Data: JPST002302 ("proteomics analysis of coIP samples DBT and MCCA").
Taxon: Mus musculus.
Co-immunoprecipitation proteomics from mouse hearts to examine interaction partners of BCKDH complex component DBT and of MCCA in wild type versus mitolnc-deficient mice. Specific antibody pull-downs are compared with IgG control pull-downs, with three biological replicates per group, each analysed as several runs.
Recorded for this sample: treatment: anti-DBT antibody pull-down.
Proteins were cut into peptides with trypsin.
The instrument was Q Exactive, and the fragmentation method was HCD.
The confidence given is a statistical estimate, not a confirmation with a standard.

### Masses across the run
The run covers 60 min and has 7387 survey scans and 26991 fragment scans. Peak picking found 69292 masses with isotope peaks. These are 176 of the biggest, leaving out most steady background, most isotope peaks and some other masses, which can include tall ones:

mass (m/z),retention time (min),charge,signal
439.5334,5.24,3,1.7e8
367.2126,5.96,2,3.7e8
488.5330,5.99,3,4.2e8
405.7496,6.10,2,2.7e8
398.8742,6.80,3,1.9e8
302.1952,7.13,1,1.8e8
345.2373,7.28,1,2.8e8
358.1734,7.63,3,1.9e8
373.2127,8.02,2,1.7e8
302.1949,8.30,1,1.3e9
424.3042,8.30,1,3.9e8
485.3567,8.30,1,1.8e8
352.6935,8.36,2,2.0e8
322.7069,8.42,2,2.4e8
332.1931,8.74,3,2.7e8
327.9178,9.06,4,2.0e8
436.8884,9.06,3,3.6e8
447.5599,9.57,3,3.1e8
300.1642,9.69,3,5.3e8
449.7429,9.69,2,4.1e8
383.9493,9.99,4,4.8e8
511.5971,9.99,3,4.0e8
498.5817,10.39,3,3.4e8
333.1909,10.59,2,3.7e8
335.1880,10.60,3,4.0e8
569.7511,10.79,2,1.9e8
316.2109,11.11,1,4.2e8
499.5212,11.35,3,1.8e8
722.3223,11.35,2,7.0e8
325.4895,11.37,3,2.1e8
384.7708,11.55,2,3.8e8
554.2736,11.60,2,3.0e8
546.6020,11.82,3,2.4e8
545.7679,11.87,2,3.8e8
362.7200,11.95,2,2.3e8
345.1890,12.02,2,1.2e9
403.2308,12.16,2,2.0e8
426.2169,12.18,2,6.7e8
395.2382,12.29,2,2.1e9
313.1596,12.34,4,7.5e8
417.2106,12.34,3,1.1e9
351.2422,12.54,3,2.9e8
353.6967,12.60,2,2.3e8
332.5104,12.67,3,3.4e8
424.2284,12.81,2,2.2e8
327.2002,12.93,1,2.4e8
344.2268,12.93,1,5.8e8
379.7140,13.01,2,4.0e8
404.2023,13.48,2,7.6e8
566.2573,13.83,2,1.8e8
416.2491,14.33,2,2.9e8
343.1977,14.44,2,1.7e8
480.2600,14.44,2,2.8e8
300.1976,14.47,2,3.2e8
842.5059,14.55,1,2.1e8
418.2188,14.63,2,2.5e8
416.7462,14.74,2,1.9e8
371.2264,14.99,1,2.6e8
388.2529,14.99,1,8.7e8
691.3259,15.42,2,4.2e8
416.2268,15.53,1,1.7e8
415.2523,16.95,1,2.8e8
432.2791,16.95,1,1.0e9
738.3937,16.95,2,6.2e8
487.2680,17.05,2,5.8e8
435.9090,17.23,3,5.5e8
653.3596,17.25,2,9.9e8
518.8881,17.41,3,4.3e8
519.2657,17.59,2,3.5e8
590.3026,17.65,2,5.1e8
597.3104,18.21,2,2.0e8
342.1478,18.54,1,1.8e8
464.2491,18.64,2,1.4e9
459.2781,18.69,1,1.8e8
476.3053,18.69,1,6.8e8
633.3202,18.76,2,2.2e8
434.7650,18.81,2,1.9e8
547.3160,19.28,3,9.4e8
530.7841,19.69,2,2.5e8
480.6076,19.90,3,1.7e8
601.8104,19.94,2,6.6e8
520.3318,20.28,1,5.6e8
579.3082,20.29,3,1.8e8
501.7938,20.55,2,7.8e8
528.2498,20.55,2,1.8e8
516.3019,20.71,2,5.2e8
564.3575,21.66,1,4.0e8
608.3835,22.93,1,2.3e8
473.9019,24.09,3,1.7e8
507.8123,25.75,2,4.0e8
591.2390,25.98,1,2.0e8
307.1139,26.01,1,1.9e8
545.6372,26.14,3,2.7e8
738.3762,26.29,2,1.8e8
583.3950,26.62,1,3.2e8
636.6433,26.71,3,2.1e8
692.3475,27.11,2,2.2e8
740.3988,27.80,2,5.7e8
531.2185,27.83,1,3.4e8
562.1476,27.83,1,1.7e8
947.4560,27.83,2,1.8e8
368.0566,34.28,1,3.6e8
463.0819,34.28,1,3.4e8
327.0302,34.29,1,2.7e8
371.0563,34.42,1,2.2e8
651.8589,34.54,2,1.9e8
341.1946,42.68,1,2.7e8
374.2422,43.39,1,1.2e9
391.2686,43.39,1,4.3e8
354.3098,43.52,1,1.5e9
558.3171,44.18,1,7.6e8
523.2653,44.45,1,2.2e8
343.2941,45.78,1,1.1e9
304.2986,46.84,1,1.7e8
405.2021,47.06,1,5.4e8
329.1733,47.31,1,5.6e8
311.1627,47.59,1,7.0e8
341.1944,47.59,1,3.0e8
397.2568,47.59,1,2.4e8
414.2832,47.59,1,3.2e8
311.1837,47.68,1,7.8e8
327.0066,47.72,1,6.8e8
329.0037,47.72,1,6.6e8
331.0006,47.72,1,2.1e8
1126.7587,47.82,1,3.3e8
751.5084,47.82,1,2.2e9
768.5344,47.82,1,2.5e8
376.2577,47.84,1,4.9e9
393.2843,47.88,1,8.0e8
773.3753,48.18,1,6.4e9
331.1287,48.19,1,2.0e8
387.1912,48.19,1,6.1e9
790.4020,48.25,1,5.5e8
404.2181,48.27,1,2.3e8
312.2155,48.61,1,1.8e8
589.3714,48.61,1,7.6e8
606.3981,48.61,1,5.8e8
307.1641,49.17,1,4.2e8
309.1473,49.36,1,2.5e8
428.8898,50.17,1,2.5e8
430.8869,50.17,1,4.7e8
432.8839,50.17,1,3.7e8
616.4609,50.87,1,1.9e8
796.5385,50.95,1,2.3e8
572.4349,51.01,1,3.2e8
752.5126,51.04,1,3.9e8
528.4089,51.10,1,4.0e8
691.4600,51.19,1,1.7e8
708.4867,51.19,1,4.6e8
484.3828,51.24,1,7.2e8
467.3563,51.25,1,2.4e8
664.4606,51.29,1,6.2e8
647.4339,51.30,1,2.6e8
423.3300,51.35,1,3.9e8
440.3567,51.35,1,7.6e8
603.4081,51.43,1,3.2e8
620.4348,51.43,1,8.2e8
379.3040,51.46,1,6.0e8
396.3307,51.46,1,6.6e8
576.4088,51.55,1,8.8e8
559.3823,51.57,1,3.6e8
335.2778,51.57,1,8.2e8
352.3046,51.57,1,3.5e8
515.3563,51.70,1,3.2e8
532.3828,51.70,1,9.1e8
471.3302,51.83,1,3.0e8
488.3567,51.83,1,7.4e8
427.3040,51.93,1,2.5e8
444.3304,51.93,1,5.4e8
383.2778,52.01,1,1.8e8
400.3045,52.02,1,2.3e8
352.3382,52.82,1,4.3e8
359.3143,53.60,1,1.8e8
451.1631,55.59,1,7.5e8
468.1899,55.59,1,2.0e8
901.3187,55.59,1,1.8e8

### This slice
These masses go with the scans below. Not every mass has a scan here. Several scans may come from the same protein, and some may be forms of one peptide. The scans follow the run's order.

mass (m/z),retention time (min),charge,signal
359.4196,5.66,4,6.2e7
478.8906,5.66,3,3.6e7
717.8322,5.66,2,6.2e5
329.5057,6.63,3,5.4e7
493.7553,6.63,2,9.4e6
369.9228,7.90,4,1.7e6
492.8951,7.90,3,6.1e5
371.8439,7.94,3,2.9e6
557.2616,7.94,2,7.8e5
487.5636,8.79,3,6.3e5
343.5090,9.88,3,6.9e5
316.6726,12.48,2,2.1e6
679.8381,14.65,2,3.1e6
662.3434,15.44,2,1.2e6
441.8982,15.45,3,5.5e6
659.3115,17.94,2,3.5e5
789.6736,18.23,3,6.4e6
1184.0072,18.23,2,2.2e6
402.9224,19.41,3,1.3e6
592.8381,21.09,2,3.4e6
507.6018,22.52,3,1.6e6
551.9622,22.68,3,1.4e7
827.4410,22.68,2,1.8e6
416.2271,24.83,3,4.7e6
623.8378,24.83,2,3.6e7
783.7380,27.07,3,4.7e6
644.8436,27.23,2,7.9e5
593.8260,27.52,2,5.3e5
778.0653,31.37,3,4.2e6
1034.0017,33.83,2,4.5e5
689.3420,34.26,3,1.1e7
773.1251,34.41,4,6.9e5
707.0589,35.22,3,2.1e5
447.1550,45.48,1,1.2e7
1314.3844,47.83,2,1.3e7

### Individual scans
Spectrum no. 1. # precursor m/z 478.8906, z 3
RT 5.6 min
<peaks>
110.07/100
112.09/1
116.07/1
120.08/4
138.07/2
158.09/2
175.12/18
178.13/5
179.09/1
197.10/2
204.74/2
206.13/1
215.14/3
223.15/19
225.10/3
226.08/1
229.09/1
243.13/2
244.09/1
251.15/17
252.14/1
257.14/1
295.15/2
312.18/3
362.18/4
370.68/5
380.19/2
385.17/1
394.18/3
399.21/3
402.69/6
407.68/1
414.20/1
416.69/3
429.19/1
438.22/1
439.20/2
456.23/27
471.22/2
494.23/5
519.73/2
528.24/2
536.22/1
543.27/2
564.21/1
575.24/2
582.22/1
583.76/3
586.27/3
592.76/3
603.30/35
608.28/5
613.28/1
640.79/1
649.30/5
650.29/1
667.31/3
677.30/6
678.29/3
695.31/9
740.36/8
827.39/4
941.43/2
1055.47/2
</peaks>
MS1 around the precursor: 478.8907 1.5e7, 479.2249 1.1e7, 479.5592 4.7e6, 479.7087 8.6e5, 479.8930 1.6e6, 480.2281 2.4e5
Interpreted peaks:
110.07 → immonium H
112.09 → immonium R-NH3
120.08 → immonium F
158.09 → y1-NH3
175.12 → y1
197.10 → int SH-CO
215.14 → int LE-CO
223.15 → a2
225.10 → int SH
226.08 → int EN-H2O
229.09 → int NN
243.13 → int LE
244.09 → int EN
251.15 → b2
295.15 → y2-NH3
312.18 → y2
362.18 → b3-H2O
370.68 → y6^2
380.19 → b3
399.21 → y3
407.68 → b7-H2O^2
414.20 → y7^2
416.69 → b7^2
429.19 → int SHFG
438.22 → y4-H2O
439.20 → y4-NH3
456.23 → y4
471.22 → y8^2
494.23 → b4
519.73 → y9-NH3^2
528.24 → y9^2
583.76 → y10-H2O^2
586.27 → y5-NH3
592.76 → y10^2
603.30 → y5
608.28 → b5
640.79 → y11-NH3^2
649.30 → y11^2
667.31 → a6
677.30 → b6-H2O
695.31 → b6
740.36 → y6
827.39 → y7
941.43 → y8
1055.47 → y9
Peptide: HLENNSHFGSHR, probability 0.99

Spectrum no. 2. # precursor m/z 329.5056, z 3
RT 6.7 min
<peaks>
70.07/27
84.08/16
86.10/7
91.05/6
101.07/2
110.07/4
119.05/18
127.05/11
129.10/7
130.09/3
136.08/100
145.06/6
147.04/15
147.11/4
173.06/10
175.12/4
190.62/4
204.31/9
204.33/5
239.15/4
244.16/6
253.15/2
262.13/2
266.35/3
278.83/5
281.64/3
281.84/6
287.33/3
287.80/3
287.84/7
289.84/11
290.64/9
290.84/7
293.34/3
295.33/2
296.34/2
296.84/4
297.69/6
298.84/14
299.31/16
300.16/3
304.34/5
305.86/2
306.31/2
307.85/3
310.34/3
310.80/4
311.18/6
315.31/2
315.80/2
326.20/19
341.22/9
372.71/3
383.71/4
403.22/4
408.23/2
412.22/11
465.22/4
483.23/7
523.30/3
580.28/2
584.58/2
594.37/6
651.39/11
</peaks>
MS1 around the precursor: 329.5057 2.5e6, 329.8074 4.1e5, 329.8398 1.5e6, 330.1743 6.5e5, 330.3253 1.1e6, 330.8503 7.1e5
Interpreted peaks:
70.07 → immonium P
84.08 → immonium K-NH3
129.10 → y1-H2O
130.09 → y1-NH3
136.08 → immonium Y
145.06 → int GD-CO
147.11 → y1
173.06 → int GD
244.16 → y2
297.69 → y5^2
311.18 → int GPR
326.20 → y6^2
341.22 → y3
383.71 → y7^2
403.22 → y8-H2O^2
408.23 → int GPRP
412.22 → y8^2
594.37 → y5
651.39 → y6
Peptide: YGDGPRPPK, probability 0.99

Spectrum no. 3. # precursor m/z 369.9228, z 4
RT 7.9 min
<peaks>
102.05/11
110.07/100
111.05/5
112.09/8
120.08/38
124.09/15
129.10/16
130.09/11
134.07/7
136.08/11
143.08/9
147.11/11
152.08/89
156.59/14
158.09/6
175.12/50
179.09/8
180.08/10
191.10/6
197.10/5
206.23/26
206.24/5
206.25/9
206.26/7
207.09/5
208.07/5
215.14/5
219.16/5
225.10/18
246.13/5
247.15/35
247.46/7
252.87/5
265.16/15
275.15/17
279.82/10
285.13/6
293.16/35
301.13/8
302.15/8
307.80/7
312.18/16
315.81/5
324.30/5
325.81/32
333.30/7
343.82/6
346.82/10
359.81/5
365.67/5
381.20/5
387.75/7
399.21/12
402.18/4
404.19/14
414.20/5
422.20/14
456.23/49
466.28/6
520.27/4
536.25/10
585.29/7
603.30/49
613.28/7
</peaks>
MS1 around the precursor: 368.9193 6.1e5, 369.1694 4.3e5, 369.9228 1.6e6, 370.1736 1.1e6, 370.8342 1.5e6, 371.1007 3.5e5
Compared with scan 1, the neutral mass is about 42.01 Da heavier. Recurring here: scan 1's y1, y2, y3, y4, y5 and y7^2. Shifted by that mass: scan 1's b2 to 293.16, b3 to 422.20, b4 to 536.25.
Interpreted peaks:
102.05 → immonium E
110.07 → immonium H
112.09 → immonium R-NH3
120.08 → immonium F
152.08 → a1
156.59 → y2^2
158.09 → y1-NH3
175.12 → y1
180.08 → b1
191.10 → y3-H2O^2
197.10 → int SH-CO
207.09 → int SH-H2O
225.10 → int SH
247.46 → y6^3
265.16 → a2
275.15 → b2-H2O
285.13 → int HF
293.16 → b2
302.15 → y5^2
312.18 → y2
365.67 → parent-NH3^4
381.20 → y3-H2O
399.21 → y3
404.19 → b3-H2O
414.20 → y7^2
422.20 → b3
456.23 → y4
536.25 → b4
585.29 → y5-H2O
603.30 → y5
Peptide: (ac)-HLENNSHFGSHR, probability 0.85

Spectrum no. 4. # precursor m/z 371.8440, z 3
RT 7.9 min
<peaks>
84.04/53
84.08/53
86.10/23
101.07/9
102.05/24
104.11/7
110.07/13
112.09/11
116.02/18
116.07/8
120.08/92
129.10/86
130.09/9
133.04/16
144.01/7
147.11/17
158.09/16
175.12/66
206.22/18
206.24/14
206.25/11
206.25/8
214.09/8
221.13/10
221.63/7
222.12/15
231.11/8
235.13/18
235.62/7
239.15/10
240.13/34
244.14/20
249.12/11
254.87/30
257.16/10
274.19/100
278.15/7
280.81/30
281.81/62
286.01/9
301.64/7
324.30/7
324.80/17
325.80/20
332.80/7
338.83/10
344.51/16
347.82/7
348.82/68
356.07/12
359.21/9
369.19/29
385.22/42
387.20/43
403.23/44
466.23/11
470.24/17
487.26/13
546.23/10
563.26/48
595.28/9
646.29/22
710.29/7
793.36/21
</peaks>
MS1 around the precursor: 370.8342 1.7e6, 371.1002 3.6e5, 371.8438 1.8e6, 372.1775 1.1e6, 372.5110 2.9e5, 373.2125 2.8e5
Interpreted peaks:
84.04 → immonium E-H2O
84.08 → immonium K-NH3
101.07 → a1
102.05 → immonium E
112.09 → immonium R-NH3
120.08 → b2-H2O^2
133.04 → immonium C(cam)
158.09 → y1-NH3
175.12 → y1
239.15 → b2-H2O
240.13 → b2-NH3
257.16 → b2
274.19 → y2
385.22 → y3-H2O
387.20 → b3-NH3
403.23 → y3
487.26 → b4-CH4SO
546.23 → y4-NH3
563.26 → y4
646.29 → y5-CH4SO
710.29 → y5
793.36 → y6-CH4SO
Peptide: QKFM(ox)C(cam)EVR, probability 0.99

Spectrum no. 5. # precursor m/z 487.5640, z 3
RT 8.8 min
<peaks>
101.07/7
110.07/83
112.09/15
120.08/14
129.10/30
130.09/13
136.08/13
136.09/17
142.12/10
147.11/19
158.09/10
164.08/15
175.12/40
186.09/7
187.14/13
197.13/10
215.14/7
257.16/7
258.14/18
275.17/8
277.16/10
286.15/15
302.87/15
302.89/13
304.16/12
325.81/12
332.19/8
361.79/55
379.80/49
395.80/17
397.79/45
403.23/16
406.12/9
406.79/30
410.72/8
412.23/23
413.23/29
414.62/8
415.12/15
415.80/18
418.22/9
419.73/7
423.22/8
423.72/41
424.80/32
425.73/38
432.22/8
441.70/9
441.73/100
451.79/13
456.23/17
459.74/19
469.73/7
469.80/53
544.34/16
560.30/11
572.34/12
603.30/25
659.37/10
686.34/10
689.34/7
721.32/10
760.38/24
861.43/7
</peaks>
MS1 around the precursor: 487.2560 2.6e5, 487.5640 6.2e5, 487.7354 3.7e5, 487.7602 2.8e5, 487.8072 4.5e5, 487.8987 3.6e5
Against scan 1, this peptide measures about 26.02 Da heavier. Recurring here: scan 1's y1, y4 and y5. Moved by the same mass: that scan's b2 to 277.16, b6 to 721.32.
Interpreted peaks:
110.07 → immonium H
112.09 → immonium R-NH3
120.08 → immonium F
136.09 → a1
158.09 → y1-NH3
164.08 → b1
175.12 → y1
277.16 → b2
456.23 → y4
603.30 → y5
721.32 → b6
Peptide: (+26)-HLENNSHFGSHR, probability 0.65

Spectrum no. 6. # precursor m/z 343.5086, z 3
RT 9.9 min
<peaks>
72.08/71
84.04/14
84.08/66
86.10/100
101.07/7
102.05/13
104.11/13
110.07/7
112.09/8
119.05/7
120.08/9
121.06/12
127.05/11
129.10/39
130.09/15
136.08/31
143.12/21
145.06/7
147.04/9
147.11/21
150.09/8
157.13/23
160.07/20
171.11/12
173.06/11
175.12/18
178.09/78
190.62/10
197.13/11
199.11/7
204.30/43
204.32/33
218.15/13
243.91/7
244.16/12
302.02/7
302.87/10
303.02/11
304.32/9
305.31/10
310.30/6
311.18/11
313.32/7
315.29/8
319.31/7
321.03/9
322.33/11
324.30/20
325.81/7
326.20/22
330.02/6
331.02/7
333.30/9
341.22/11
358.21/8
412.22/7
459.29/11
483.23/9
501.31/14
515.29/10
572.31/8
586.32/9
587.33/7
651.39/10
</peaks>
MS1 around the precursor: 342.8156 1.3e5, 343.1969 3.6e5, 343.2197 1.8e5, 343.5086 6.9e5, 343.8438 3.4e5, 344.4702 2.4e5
Relative to scan 2, the neutral mass is about 42.01 Da heavier. Shared peaks include that scan's y1, y2, y3, y6, y6^2 and y8^2.
Interpreted peaks:
84.08 → immonium K-NH3
112.09 → immonium R-NH3
129.10 → y1-H2O
130.09 → y1-NH3
136.08 → immonium Y
147.11 → y1
171.11 → y3^2
178.09 → a1
244.16 → y2
311.18 → int GPR
326.20 → y6^2
341.22 → y3
412.22 → y8^2
651.39 → y6
Peptide: (ac)-YGDGPRPPK, probability 0.75

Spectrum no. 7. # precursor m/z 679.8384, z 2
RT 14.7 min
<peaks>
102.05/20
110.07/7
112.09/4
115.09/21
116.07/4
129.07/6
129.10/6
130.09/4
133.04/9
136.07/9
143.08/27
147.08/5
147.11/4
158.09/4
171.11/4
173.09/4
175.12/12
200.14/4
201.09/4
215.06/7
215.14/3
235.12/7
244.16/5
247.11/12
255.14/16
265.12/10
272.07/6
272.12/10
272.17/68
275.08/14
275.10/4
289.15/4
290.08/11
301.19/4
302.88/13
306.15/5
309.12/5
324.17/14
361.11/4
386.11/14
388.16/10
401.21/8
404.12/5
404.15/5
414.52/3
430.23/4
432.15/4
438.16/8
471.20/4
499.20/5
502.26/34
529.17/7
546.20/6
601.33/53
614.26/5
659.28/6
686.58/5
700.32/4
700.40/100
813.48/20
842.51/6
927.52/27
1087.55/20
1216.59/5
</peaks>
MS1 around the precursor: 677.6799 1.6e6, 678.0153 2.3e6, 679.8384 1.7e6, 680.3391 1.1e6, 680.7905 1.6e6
Interpreted peaks:
102.05 → immonium E
112.09 → immonium R-NH3
115.09 → a2
133.04 → immonium C(cam)
143.08 → b2
158.09 → y1-NH3
173.09 → int AE-CO
175.12 → y1
201.09 → int AE
255.14 → y2-NH3
272.07 → int EC(cam)-H2O
272.12 → b3
272.17 → y2
275.08 → int C(cam)N
290.08 → int EC(cam)
361.11 → int AEC(cam)
386.11 → int EC(cam)N-H2O
388.16 → int C(cam)NI
401.21 → y3
404.12 → int EC(cam)N
432.15 → b4
502.26 → y4
529.17 → b5-NH3
546.20 → b5
601.33 → y5
659.28 → b6
700.40 → y6
813.48 → y7
927.52 → y8
1087.55 → y9
1216.59 → y10
Peptide: AAEC(cam)NIVVTQ(deam)PR, probability 0.99

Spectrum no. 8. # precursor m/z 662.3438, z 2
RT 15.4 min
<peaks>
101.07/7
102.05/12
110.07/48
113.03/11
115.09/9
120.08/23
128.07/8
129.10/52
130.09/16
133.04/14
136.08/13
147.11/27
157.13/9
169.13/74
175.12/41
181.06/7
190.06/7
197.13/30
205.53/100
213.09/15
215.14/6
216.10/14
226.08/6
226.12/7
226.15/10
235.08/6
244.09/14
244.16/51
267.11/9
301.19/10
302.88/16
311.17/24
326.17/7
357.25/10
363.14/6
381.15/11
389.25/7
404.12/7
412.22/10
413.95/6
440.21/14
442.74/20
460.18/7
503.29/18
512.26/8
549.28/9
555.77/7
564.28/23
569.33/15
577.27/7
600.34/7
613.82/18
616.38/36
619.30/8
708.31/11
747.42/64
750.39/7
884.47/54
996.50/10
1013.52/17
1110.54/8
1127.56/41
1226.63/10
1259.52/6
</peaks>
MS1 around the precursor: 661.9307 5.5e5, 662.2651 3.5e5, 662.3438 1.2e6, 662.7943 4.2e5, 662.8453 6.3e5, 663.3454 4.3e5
Interpreted peaks:
102.05 → immonium E
110.07 → immonium H
169.13 → a2
175.12 → y1
197.13 → b2
215.14 → int TI
216.10 → int NT
226.08 → int NE-H2O
244.09 → int NE
267.11 → int EH
311.17 → b3
363.14 → int NEH-H2O
381.15 → int NEH
389.25 → y3
412.22 → a4
440.21 → b4
442.74 → y7^2
503.29 → y4
549.28 → a5
555.77 → y9-NH3^2
564.28 → y9^2
577.27 → b5
613.82 → y10^2
616.38 → y5
708.31 → b6
747.42 → y6
884.47 → y7
1013.52 → y8
1110.54 → y9-NH3
1127.56 → y9
1226.63 → y10
Peptide: PVNEHMLNTIR, probability 0.99

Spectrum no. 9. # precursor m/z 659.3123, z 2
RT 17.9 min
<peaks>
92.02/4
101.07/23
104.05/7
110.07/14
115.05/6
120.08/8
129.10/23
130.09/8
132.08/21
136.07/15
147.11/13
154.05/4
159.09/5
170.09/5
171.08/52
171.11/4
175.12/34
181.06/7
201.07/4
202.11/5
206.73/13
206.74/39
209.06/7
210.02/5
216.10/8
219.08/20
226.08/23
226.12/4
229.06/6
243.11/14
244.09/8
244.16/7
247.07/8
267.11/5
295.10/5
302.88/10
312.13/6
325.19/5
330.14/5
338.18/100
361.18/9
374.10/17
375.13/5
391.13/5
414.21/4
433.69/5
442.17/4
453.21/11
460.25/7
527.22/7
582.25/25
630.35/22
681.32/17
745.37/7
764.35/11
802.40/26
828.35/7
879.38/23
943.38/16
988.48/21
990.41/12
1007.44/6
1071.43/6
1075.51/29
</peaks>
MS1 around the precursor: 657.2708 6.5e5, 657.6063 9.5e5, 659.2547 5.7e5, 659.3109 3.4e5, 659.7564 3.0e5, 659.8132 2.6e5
Interpreted peaks:
101.07 → immonium Q
159.09 → immonium W
175.12 → y1
226.08 → b2-NH3
243.11 → b2
244.09 → int GDA
312.13 → b3-H2O
330.14 → b3
361.18 → y3
460.25 → y4
630.35 → y6
745.37 → y7
802.40 → y8
988.48 → y9
1075.51 → y10
Peptide: NQSWGDAVVGER, probability 0.99

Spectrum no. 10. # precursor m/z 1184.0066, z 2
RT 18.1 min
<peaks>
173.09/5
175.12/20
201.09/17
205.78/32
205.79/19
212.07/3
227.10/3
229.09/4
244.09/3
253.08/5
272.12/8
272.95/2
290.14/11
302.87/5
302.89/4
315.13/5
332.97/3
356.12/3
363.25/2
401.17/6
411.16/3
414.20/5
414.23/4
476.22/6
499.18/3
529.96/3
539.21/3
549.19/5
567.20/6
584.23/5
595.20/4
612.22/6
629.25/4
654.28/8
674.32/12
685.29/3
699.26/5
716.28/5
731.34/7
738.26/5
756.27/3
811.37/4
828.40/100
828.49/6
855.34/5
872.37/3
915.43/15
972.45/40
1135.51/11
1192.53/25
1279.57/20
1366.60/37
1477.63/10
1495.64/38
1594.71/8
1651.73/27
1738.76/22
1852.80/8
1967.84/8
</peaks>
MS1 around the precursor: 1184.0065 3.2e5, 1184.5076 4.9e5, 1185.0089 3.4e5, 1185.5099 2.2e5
Interpreted peaks:
173.09 → a2
175.12 → y1
201.09 → b2
229.09 → int NN
244.09 → int EN
272.12 → b3
290.14 → y2
315.13 → int AEN
401.17 → b4
476.22 → y3
612.22 → b6-NH3
629.25 → b6
654.28 → int PGPTWD
674.32 → y5
699.26 → b7-NH3
716.28 → b7
731.34 → y6
756.27 → b8-NH3
811.37 → y7-NH3
828.40 → y7
855.34 → b9-NH3
872.37 → b9
915.43 → y8
972.45 → y9
1135.51 → y10
1192.53 → y11
1279.57 → y12
1366.60 → y13
1477.63 → y14-H2O
1495.64 → y14
1594.71 → y15
1651.73 → y16
1738.76 → y17
1852.80 → y18
Peptide: AEAENNSGVESSGYGSPGPTWDR, probability 0.99

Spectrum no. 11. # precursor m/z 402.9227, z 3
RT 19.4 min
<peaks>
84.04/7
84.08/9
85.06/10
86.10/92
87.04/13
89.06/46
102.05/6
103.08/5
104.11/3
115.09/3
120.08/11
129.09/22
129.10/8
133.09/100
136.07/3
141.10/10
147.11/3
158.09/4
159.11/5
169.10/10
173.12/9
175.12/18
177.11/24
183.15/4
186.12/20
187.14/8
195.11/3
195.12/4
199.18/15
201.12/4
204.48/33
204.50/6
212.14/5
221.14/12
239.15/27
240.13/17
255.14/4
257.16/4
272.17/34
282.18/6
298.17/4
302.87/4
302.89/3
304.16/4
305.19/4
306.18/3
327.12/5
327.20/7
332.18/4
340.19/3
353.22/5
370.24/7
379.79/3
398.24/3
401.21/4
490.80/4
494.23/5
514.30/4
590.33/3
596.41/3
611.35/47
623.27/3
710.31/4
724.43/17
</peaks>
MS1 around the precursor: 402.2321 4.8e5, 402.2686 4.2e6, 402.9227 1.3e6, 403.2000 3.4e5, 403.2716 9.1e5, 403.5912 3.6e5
Interpreted peaks:
84.04 → immonium E-H2O
86.10 → immonium L/I
102.05 → immonium E
158.09 → y1-NH3
175.12 → y1
199.18 → a2
255.14 → y2-NH3
272.17 → y2
306.18 → y5^2
340.19 → int PIE
370.24 → int LAK(cam)
401.21 → y3
490.80 → y8^2
514.30 → y4
596.41 → b5
611.35 → y5
724.43 → y6
Peptide: ILAK(cam)LPIEPR, probability 0.75

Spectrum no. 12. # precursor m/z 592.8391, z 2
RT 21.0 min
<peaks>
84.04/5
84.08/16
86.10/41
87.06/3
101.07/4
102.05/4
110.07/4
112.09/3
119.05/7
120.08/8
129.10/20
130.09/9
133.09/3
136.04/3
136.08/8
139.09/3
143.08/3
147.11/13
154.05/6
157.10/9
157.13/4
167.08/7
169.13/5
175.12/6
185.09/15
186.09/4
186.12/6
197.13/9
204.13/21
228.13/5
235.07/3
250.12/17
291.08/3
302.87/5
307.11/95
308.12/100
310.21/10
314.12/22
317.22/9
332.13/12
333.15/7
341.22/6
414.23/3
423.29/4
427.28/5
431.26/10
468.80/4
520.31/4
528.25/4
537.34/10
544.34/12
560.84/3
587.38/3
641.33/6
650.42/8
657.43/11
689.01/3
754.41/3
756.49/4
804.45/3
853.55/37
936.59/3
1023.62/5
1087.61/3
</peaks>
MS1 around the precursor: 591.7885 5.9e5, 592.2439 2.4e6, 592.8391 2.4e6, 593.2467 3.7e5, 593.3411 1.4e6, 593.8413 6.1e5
Interpreted peaks:
84.08 → immonium K-NH3
86.10 → immonium L/I
87.06 → immonium N
129.10 → y1-H2O
130.09 → y1-NH3
147.11 → y1
157.10 → a2
167.08 → b2-H2O
185.09 → b2
186.12 → y2-H2O
204.13 → y2
310.21 → int PVI
314.12 → b3-H2O
317.22 → y3
332.13 → b3
341.22 → int ILN
414.23 → y4-NH3
423.29 → int PVIL
427.28 → y8^2
431.26 → y4
528.25 → b5
537.34 → int PVILN
544.34 → y5
560.84 → parent-CH4SO^2
641.33 → b6
650.42 → int PVILNI
657.43 → y6
754.41 → b7
756.49 → y7
804.45 → b8-CH4SO
853.55 → y8
936.59 → y9-CH4SO
1023.62 → y10-CH4SO
1087.61 → y10
Peptide: PSM(ox)PVILNIGK, probability 0.99

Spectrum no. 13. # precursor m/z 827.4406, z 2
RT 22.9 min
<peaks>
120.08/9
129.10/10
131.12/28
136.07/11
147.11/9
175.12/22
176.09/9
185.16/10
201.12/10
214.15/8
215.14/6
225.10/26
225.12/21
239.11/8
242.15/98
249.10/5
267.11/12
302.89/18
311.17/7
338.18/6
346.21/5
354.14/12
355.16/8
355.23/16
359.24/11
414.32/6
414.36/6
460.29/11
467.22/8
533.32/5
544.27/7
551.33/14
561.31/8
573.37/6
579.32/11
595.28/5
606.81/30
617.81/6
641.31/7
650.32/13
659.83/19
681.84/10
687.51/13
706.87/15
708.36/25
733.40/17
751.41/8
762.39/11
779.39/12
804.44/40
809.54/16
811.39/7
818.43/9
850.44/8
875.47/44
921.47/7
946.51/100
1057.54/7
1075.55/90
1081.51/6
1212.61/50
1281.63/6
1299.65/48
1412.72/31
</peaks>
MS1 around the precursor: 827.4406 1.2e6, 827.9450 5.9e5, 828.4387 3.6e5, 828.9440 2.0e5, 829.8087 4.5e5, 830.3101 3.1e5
Interpreted peaks:
175.12 → y1
201.12 → int IS
214.15 → a2
215.14 → int IT
225.10 → int SH
225.12 → b2-NH3
239.11 → int HE-CO
242.15 → b2
249.10 → int HE-H2O
267.11 → int HE
338.18 → int ISH
354.14 → int SHE
355.23 → b3
359.24 → y3
460.29 → y4
467.22 → int ISHE
551.33 → a5
561.31 → b5-H2O
573.37 → y5
579.32 → b5
606.81 → y11^2
641.31 → y12-H2O^2
650.32 → y12^2
706.87 → y13^2
708.36 → b6
733.40 → y6
751.41 → a7
779.39 → b7
804.44 → y7
818.43 → parent-H2O^2
850.44 → b8
875.47 → y8
921.47 → b9
946.51 → y9
1057.54 → y10-H2O
1075.55 → y10
1081.51 → b10
1212.61 → y11
1281.63 → y12-H2O
1299.65 → y12
1412.72 → y13
Peptide: LQISHEAAAC(cam)ITALR, probability 0.99

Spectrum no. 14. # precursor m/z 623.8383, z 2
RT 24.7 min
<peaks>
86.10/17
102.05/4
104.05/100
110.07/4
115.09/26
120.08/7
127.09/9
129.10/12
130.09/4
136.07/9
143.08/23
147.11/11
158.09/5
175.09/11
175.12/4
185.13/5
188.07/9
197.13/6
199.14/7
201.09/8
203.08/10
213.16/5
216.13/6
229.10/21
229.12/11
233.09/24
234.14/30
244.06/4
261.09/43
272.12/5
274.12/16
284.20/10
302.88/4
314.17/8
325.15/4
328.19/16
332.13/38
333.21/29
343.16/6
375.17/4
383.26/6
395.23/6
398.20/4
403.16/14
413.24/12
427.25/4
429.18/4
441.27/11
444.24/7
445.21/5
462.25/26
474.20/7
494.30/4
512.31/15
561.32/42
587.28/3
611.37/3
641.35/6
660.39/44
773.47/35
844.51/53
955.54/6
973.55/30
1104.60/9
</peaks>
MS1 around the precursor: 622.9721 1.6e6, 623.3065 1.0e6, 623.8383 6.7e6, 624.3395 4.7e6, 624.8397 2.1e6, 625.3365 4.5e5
Interpreted peaks:
86.10 → immonium L/I
102.05 → immonium E
104.05 → immonium M
115.09 → a2
129.10 → y1-H2O
130.09 → y1-NH3
143.08 → b2
147.11 → y1
175.09 → int AM-CO
185.13 → int AL
199.14 → int VV
201.09 → int EA
203.08 → int AM
213.16 → int LV
216.13 → y2-H2O
229.12 → int VE
233.09 → int ME-CO
234.14 → y2
261.09 → int ME
274.12 → b3
284.20 → int ALV
314.17 → int EAL
328.19 → int VVE
332.13 → int AME
333.21 → y3
375.17 → a4
383.26 → int ALVV
403.16 → b4
413.24 → int EALV
427.25 → int VVEV
441.27 → int LVVE
444.24 → y4-H2O
445.21 → int MEAL
462.25 → y4
474.20 → b5
561.32 → y5
587.28 → b6
660.39 → y6
773.47 → y7
844.51 → y8
955.54 → y9-H2O
973.55 → y9
1104.60 → y10
Peptide: AAMEALVVEVSK, probability 0.99

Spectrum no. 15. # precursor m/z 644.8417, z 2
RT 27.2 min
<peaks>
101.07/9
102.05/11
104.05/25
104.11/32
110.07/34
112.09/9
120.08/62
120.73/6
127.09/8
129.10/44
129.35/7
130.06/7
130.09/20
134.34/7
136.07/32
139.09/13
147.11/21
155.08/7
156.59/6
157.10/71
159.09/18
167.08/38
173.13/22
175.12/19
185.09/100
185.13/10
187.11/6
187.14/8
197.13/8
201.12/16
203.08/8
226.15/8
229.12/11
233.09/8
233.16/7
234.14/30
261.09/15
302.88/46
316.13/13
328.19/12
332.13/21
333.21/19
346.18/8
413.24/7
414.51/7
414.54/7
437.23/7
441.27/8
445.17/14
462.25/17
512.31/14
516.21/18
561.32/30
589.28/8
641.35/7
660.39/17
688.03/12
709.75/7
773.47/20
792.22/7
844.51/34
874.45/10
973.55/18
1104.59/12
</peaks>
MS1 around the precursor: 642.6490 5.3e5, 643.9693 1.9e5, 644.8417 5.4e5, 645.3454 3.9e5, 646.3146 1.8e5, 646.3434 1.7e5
Compared with scan 14, the neutral mass is about 42.01 Da heavier. Shared peaks include that scan's y3, y4, y5, y6, y7, y8, y9 and y10. Shifted by that mass: scan 14's b2 to 185.09, b3 to 316.13, b4 to 445.17, b5 to 516.21.
Interpreted peaks:
102.05 → immonium E
104.05 → immonium M
129.10 → y1-H2O
130.09 → y1-NH3
147.11 → y1
157.10 → a2
167.08 → b2-H2O
185.09 → b2
185.13 → int AL
187.11 → int VS
201.12 → int VE-CO
203.08 → int AM
229.12 → int VE
233.09 → int ME-CO
234.14 → y2
261.09 → int ME
316.13 → b3
328.19 → int VVE
332.13 → int AME
333.21 → y3
413.24 → int EALV
441.27 → int LVVE
445.17 → b4
462.25 → y4
516.21 → b5
561.32 → y5
660.39 → y6
773.47 → y7
844.51 → y8
973.55 → y9
1104.59 → y10
Peptide: (ac)-AAMEALVVEVSK, probability 0.85

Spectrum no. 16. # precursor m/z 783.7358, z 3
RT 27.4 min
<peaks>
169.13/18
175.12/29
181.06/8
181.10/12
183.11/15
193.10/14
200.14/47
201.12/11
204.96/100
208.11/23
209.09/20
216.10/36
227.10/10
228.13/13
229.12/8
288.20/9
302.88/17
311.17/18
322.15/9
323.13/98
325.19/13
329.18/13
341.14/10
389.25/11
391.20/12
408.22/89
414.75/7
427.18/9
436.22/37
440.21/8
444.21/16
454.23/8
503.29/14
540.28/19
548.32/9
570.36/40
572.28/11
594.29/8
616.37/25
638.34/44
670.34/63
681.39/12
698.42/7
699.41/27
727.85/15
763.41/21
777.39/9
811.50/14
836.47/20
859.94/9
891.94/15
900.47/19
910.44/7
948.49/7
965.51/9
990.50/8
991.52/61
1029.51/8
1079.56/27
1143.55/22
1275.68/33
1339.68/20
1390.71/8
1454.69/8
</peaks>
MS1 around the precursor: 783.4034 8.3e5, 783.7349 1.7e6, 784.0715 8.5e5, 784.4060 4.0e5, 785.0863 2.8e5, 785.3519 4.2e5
Against scan 8, the neutral mass is about 1025.51 Da heavier. The peaks in common include that scan's y1, y3, y4 and y5.
Interpreted peaks:
175.12 → y1
209.09 → b2-H2O
227.10 → b2
288.20 → y2
311.17 → int PVN
323.13 → b3-H2O
325.19 → int PNI
329.18 → int ISQ
341.14 → b3
389.25 → y3
436.22 → b4-H2O
440.21 → int PVNE
444.21 → int SQLD
454.23 → b4
503.29 → y4
540.28 → y9-CH4SO^2
572.28 → y9^2
616.37 → y5
638.34 → y11-CH4SO^2
670.34 → y11^2
699.41 → y6-CH4SO
727.85 → y12^2
763.41 → y6
836.47 → y7-CH4SO
859.94 → y15-CH4SO^2
891.94 → y15^2
900.47 → y7
948.49 → y16^2
1029.51 → y8
1079.56 → y9-CH4SO
1143.55 → y9
1275.68 → y11-CH4SO
1339.68 → y11
1390.71 → y12-CH4SO
Peptide: Q(deam)PNIISQLDPVNEHM(ox)LNTIR, probability 0.65; or QPNIISQLDPVNEHM(ox)LNTIR isolated at M+1, probability 0.30

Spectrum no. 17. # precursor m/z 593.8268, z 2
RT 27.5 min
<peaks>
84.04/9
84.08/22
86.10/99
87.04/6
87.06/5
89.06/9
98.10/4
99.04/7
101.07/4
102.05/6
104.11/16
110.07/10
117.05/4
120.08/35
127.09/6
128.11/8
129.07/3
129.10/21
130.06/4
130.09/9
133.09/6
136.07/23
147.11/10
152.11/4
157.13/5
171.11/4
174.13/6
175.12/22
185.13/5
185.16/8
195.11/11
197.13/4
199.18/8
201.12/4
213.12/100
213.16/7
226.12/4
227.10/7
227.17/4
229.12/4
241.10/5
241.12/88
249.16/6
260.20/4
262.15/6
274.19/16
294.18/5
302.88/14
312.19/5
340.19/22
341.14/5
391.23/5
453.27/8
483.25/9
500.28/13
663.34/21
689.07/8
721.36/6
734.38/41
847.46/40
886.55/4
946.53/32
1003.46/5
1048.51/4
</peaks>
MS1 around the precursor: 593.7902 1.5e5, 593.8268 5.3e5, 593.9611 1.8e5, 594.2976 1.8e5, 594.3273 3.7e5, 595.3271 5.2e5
Interpreted peaks:
84.04 → immonium E-H2O
86.10 → immonium L/I
102.05 → immonium E
136.07 → immonium Y
157.13 → int LA-CO
175.12 → y1
185.13 → int LA
185.16 → int VL-CO
201.12 → int EV-CO
213.12 → a2
213.16 → int VL
227.10 → int PE
229.12 → int EV
241.12 → b2
274.19 → y2
312.19 → a3
340.19 → b3
453.27 → b4
483.25 → y4-NH3
500.28 → y4
663.34 → y5
734.38 → y6
847.46 → y7
946.53 → y8
Peptide: (+26)-DVVLAYPEVR, probability 0.85

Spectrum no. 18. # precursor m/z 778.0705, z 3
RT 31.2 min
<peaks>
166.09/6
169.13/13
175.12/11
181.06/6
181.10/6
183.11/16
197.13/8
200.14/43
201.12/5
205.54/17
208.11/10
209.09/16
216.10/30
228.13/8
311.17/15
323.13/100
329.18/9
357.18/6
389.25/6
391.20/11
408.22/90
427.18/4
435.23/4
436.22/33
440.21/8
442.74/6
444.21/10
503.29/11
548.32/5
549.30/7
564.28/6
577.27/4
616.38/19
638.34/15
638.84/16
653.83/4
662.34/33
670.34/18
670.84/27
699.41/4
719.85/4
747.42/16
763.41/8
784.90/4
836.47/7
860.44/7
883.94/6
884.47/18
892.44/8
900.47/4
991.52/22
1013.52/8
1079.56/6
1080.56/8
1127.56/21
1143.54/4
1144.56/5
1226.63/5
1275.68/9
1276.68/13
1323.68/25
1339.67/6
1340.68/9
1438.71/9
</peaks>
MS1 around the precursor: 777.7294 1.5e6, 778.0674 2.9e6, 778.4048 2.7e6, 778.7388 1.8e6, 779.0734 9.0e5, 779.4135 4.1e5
Compared with scan 8, this peptide measures about 1008.52 Da heavier. Recurring here: scan 8's y5, y6, y7, y7^2, y8, y9, y9^2 and y10.
Interpreted peaks:
169.13 → int PV-CO
175.12 → y1
183.11 → int IS-H2O
197.13 → int PV
200.14 → int NI-CO
201.12 → int IS
208.11 → b2-H2O
209.09 → b2-NH3
216.10 → int SQ
228.13 → int NI
311.17 → int PVN
323.13 → b3-NH3
329.18 → int ISQ
357.18 → int QLD
389.25 → y3
435.23 → b4-H2O
436.22 → b4-NH3
440.21 → int PVNE
442.74 → y7^2
444.21 → int SQLD
503.29 → y4
548.32 → b5-H2O
549.30 → b5-NH3
564.28 → y9^2
577.27 → int PVNEH
616.38 → y5
653.83 → y11-NH3^2
662.34 → y11^2
719.85 → y12^2
747.42 → y6
763.41 → b7-H2O
883.94 → y15^2
884.47 → y7
991.52 → b9-H2O
1013.52 → y8
1127.56 → y9
1226.63 → y10
1323.68 → y11
1438.71 → y12
Peptide: QPNIISQLDPVNEHMLNTIR, probability 0.99

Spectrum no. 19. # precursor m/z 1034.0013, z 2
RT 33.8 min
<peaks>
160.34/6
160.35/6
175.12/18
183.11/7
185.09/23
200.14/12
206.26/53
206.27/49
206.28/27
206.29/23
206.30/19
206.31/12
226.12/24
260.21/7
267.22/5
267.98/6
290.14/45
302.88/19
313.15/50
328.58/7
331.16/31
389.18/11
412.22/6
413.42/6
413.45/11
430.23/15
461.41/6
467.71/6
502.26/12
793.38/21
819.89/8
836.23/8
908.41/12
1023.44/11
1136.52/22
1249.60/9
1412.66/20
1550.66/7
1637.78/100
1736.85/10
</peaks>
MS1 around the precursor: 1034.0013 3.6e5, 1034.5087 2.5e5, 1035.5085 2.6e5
Interpreted peaks:
175.12 → y1
185.09 → b2-H2O
226.12 → int PQ
290.14 → y2
313.15 → b3-H2O
331.16 → b3
389.18 → int PQY
412.22 → b4-H2O
430.23 → b4
502.26 → int PQYI
793.38 → y6
908.41 → y7
1023.44 → y8
1136.52 → y9
1249.60 → y10
1412.66 → y11
1637.78 → y13
1736.85 → y14
Peptide: TTQVPQYILDDFIQN(deam)DR, probability 0.95

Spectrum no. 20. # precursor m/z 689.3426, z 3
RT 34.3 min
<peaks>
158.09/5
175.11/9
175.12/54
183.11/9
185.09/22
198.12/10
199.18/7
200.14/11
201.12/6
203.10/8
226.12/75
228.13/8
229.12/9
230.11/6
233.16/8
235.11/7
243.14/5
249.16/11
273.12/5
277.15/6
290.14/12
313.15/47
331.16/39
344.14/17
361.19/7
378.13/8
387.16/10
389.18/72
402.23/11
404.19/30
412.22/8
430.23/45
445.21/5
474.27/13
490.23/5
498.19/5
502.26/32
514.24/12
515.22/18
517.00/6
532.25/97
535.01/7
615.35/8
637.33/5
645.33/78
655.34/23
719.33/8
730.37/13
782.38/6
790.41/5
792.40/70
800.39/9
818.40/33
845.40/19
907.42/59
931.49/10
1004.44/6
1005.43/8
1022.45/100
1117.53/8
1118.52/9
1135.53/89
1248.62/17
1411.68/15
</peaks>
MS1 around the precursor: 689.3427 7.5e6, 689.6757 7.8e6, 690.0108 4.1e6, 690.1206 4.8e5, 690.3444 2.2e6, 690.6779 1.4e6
Relative to scan 19, the neutral mass is about 0.98 Da lighter. Recurring here: that scan's b3, b4, y1 and y2. Moved by the same mass: scan 19's y6 to 792.40, y7 to 907.42, y8 to 1022.45, y9 to 1135.53, y10 to 1248.62.
Interpreted peaks:
158.09 → y1-NH3
175.11 → a2
175.12 → y1
185.09 → b2-H2O
198.12 → int PQ-CO
200.14 → int QV-CO
201.12 → int LD-CO
203.10 → b2
226.12 → int PQ
228.13 → int QV
229.12 → int LD
230.11 → int TQ
249.16 → int YI-CO
273.12 → y2-NH3
277.15 → int YI
290.14 → y2
313.15 → b3-H2O
331.16 → b3
344.14 → int LDD
378.13 → int DDF
387.16 → y3-NH3
389.18 → int PQY
402.23 → a4
404.19 → y3
412.22 → b4-H2O
430.23 → b4
445.21 → y7-H2O^2
502.26 → int PQYI
514.24 → y4-H2O
515.22 → y4-NH3
532.25 → y4
615.35 → int PQYIL
637.33 → b6-H2O
645.33 → y5
655.34 → b6
730.37 → int PQYILD
790.41 → a7
792.40 → y6
800.39 → b7-H2O
818.40 → b7
907.42 → y7
931.49 → b8
1004.44 → y8-H2O
1005.43 → y8-NH3
1022.45 → y8
1117.53 → y9-H2O
1118.52 → y9-NH3
1135.53 → y9
1248.62 → y10
1411.68 → y11
Peptide: TTQVPQYILDDFIQNDR, probability 0.99

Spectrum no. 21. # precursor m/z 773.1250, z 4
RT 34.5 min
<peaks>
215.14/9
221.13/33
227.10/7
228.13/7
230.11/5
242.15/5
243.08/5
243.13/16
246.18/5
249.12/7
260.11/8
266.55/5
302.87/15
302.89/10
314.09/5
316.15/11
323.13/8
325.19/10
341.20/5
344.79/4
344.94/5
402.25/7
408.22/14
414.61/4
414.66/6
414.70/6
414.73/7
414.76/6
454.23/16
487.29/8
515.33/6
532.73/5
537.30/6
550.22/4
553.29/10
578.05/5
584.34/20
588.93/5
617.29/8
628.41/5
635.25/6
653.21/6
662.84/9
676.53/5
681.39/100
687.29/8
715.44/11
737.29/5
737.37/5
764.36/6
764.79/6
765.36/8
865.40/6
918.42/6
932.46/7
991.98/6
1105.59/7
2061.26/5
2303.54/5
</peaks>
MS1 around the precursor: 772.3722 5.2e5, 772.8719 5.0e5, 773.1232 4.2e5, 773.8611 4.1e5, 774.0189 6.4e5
Interpreted peaks:
221.13 → a2
249.12 → b2
325.19 → int PVQ
341.20 → y6^2
454.23 → int PVQE
487.29 → y4
584.34 → y5
617.29 → int PVQEY
681.39 → y6
764.36 → int PVQEYF
765.36 → int PVQEYF isotope
865.40 → b7
Peptide: TFPVQEYFLEDC(cam)IQM(ox)TQFIPPPKDK isolated at M+2, probability 0.55

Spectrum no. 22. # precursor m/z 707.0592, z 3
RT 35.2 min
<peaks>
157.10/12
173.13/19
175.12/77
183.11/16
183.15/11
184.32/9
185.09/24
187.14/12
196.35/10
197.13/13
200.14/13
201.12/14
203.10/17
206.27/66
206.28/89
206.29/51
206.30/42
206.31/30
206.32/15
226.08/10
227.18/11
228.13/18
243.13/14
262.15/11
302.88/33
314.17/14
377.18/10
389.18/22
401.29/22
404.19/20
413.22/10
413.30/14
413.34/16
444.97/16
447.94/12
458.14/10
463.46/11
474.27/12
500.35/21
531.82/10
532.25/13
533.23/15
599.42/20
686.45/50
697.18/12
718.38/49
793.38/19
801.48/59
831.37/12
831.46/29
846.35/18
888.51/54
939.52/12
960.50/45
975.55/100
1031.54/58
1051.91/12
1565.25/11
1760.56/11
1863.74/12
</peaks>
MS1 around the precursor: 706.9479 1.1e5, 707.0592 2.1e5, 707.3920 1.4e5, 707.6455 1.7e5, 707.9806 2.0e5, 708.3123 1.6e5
Interpreted peaks:
175.12 → y1
314.17 → int AEI
401.29 → y3
500.35 → y4
599.42 → y5
686.45 → y6
718.38 → b6
801.48 → y7
831.46 → b7
888.51 → y8
960.50 → b8
975.55 → y9
1031.54 → b9
Peptide: KFEAEILEAISSN(deam)SVVIIR, probability 0.99

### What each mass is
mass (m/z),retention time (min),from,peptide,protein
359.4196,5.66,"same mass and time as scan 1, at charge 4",HLENNSHFGSHR,Dhx9
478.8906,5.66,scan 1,HLENNSHFGSHR,Dhx9
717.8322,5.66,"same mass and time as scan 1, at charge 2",HLENNSHFGSHR,Dhx9
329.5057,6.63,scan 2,YGDGPRPPK,Dhx9
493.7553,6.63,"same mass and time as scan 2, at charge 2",YGDGPRPPK,Dhx9
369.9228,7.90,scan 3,(ac)-HLENNSHFGSHR,Dhx9
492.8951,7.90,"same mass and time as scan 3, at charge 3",(ac)-HLENNSHFGSHR,Dhx9
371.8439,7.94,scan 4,QKFM(ox)C(cam)EVR,Dhx9
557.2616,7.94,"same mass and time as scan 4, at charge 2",QKFM(ox)C(cam)EVR,Dhx9
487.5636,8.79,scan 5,(+26)-HLENNSHFGSHR (uncertain),"Dhx9, if the peptide is right"
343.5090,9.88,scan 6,(ac)-YGDGPRPPK (uncertain),"Dhx9, if the peptide is right"
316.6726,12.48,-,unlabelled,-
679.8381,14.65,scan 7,AAEC(cam)NIVVTQ(deam)PR,Dhx9
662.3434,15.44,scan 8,PVNEHMLNTIR,Dhx9
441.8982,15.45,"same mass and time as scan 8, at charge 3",PVNEHMLNTIR,Dhx9
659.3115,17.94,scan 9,NQSWGDAVVGER,Sec16a
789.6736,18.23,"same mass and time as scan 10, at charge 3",AEAENNSGVESSGYGSPGPTWDR,a variant or close relative of Dhx9
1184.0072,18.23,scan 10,AEAENNSGVESSGYGSPGPTWDR,a variant or close relative of Dhx9
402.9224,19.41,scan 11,ILAK(cam)LPIEPR (uncertain),"Dhx9, if the peptide is right"
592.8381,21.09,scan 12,PSM(ox)PVILNIGK,Dhx9
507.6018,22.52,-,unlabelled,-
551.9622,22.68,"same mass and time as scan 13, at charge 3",LQISHEAAAC(cam)ITALR,a variant or close relative of Dhx9
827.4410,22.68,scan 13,LQISHEAAAC(cam)ITALR,a variant or close relative of Dhx9
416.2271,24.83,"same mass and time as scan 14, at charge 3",AAMEALVVEVSK,Dhx9
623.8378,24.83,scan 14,AAMEALVVEVSK,Dhx9
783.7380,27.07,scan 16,Q(deam)PNIISQLDPVNEHM(ox)LNTIR (modification uncertain),Dhx9
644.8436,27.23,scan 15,(ac)-AAMEALVVEVSK,Dhx9
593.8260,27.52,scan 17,(+26)-DVVLAYPEVR,Dhx9
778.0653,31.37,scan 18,QPNIISQLDPVNEHMLNTIR,Dhx9
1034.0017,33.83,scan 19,TTQVPQYILDDFIQN(deam)DR,Dhx9
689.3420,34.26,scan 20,TTQVPQYILDDFIQNDR,Dhx9
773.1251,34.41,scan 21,TFPVQEYFLEDC(cam)IQM(ox)TQFIPPPKDK isolated at M+2 (uncertain),"Dhx9, if the peptide is right"
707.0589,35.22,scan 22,KFEAEILEAISSN(deam)SVVIIR,Dhx9
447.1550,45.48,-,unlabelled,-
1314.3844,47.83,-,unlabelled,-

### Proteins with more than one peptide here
- Scans 1, 2, 3, 4, 7, 8, 10, 12, 13, 14, 15, 16, 17, 18, 19, 20 and 22: 13 peptides of ATP-dependent RNA helicase A (Dhx9, O70133) or of its close relatives. Scans 5, 6, 11 and 21 may belong here too.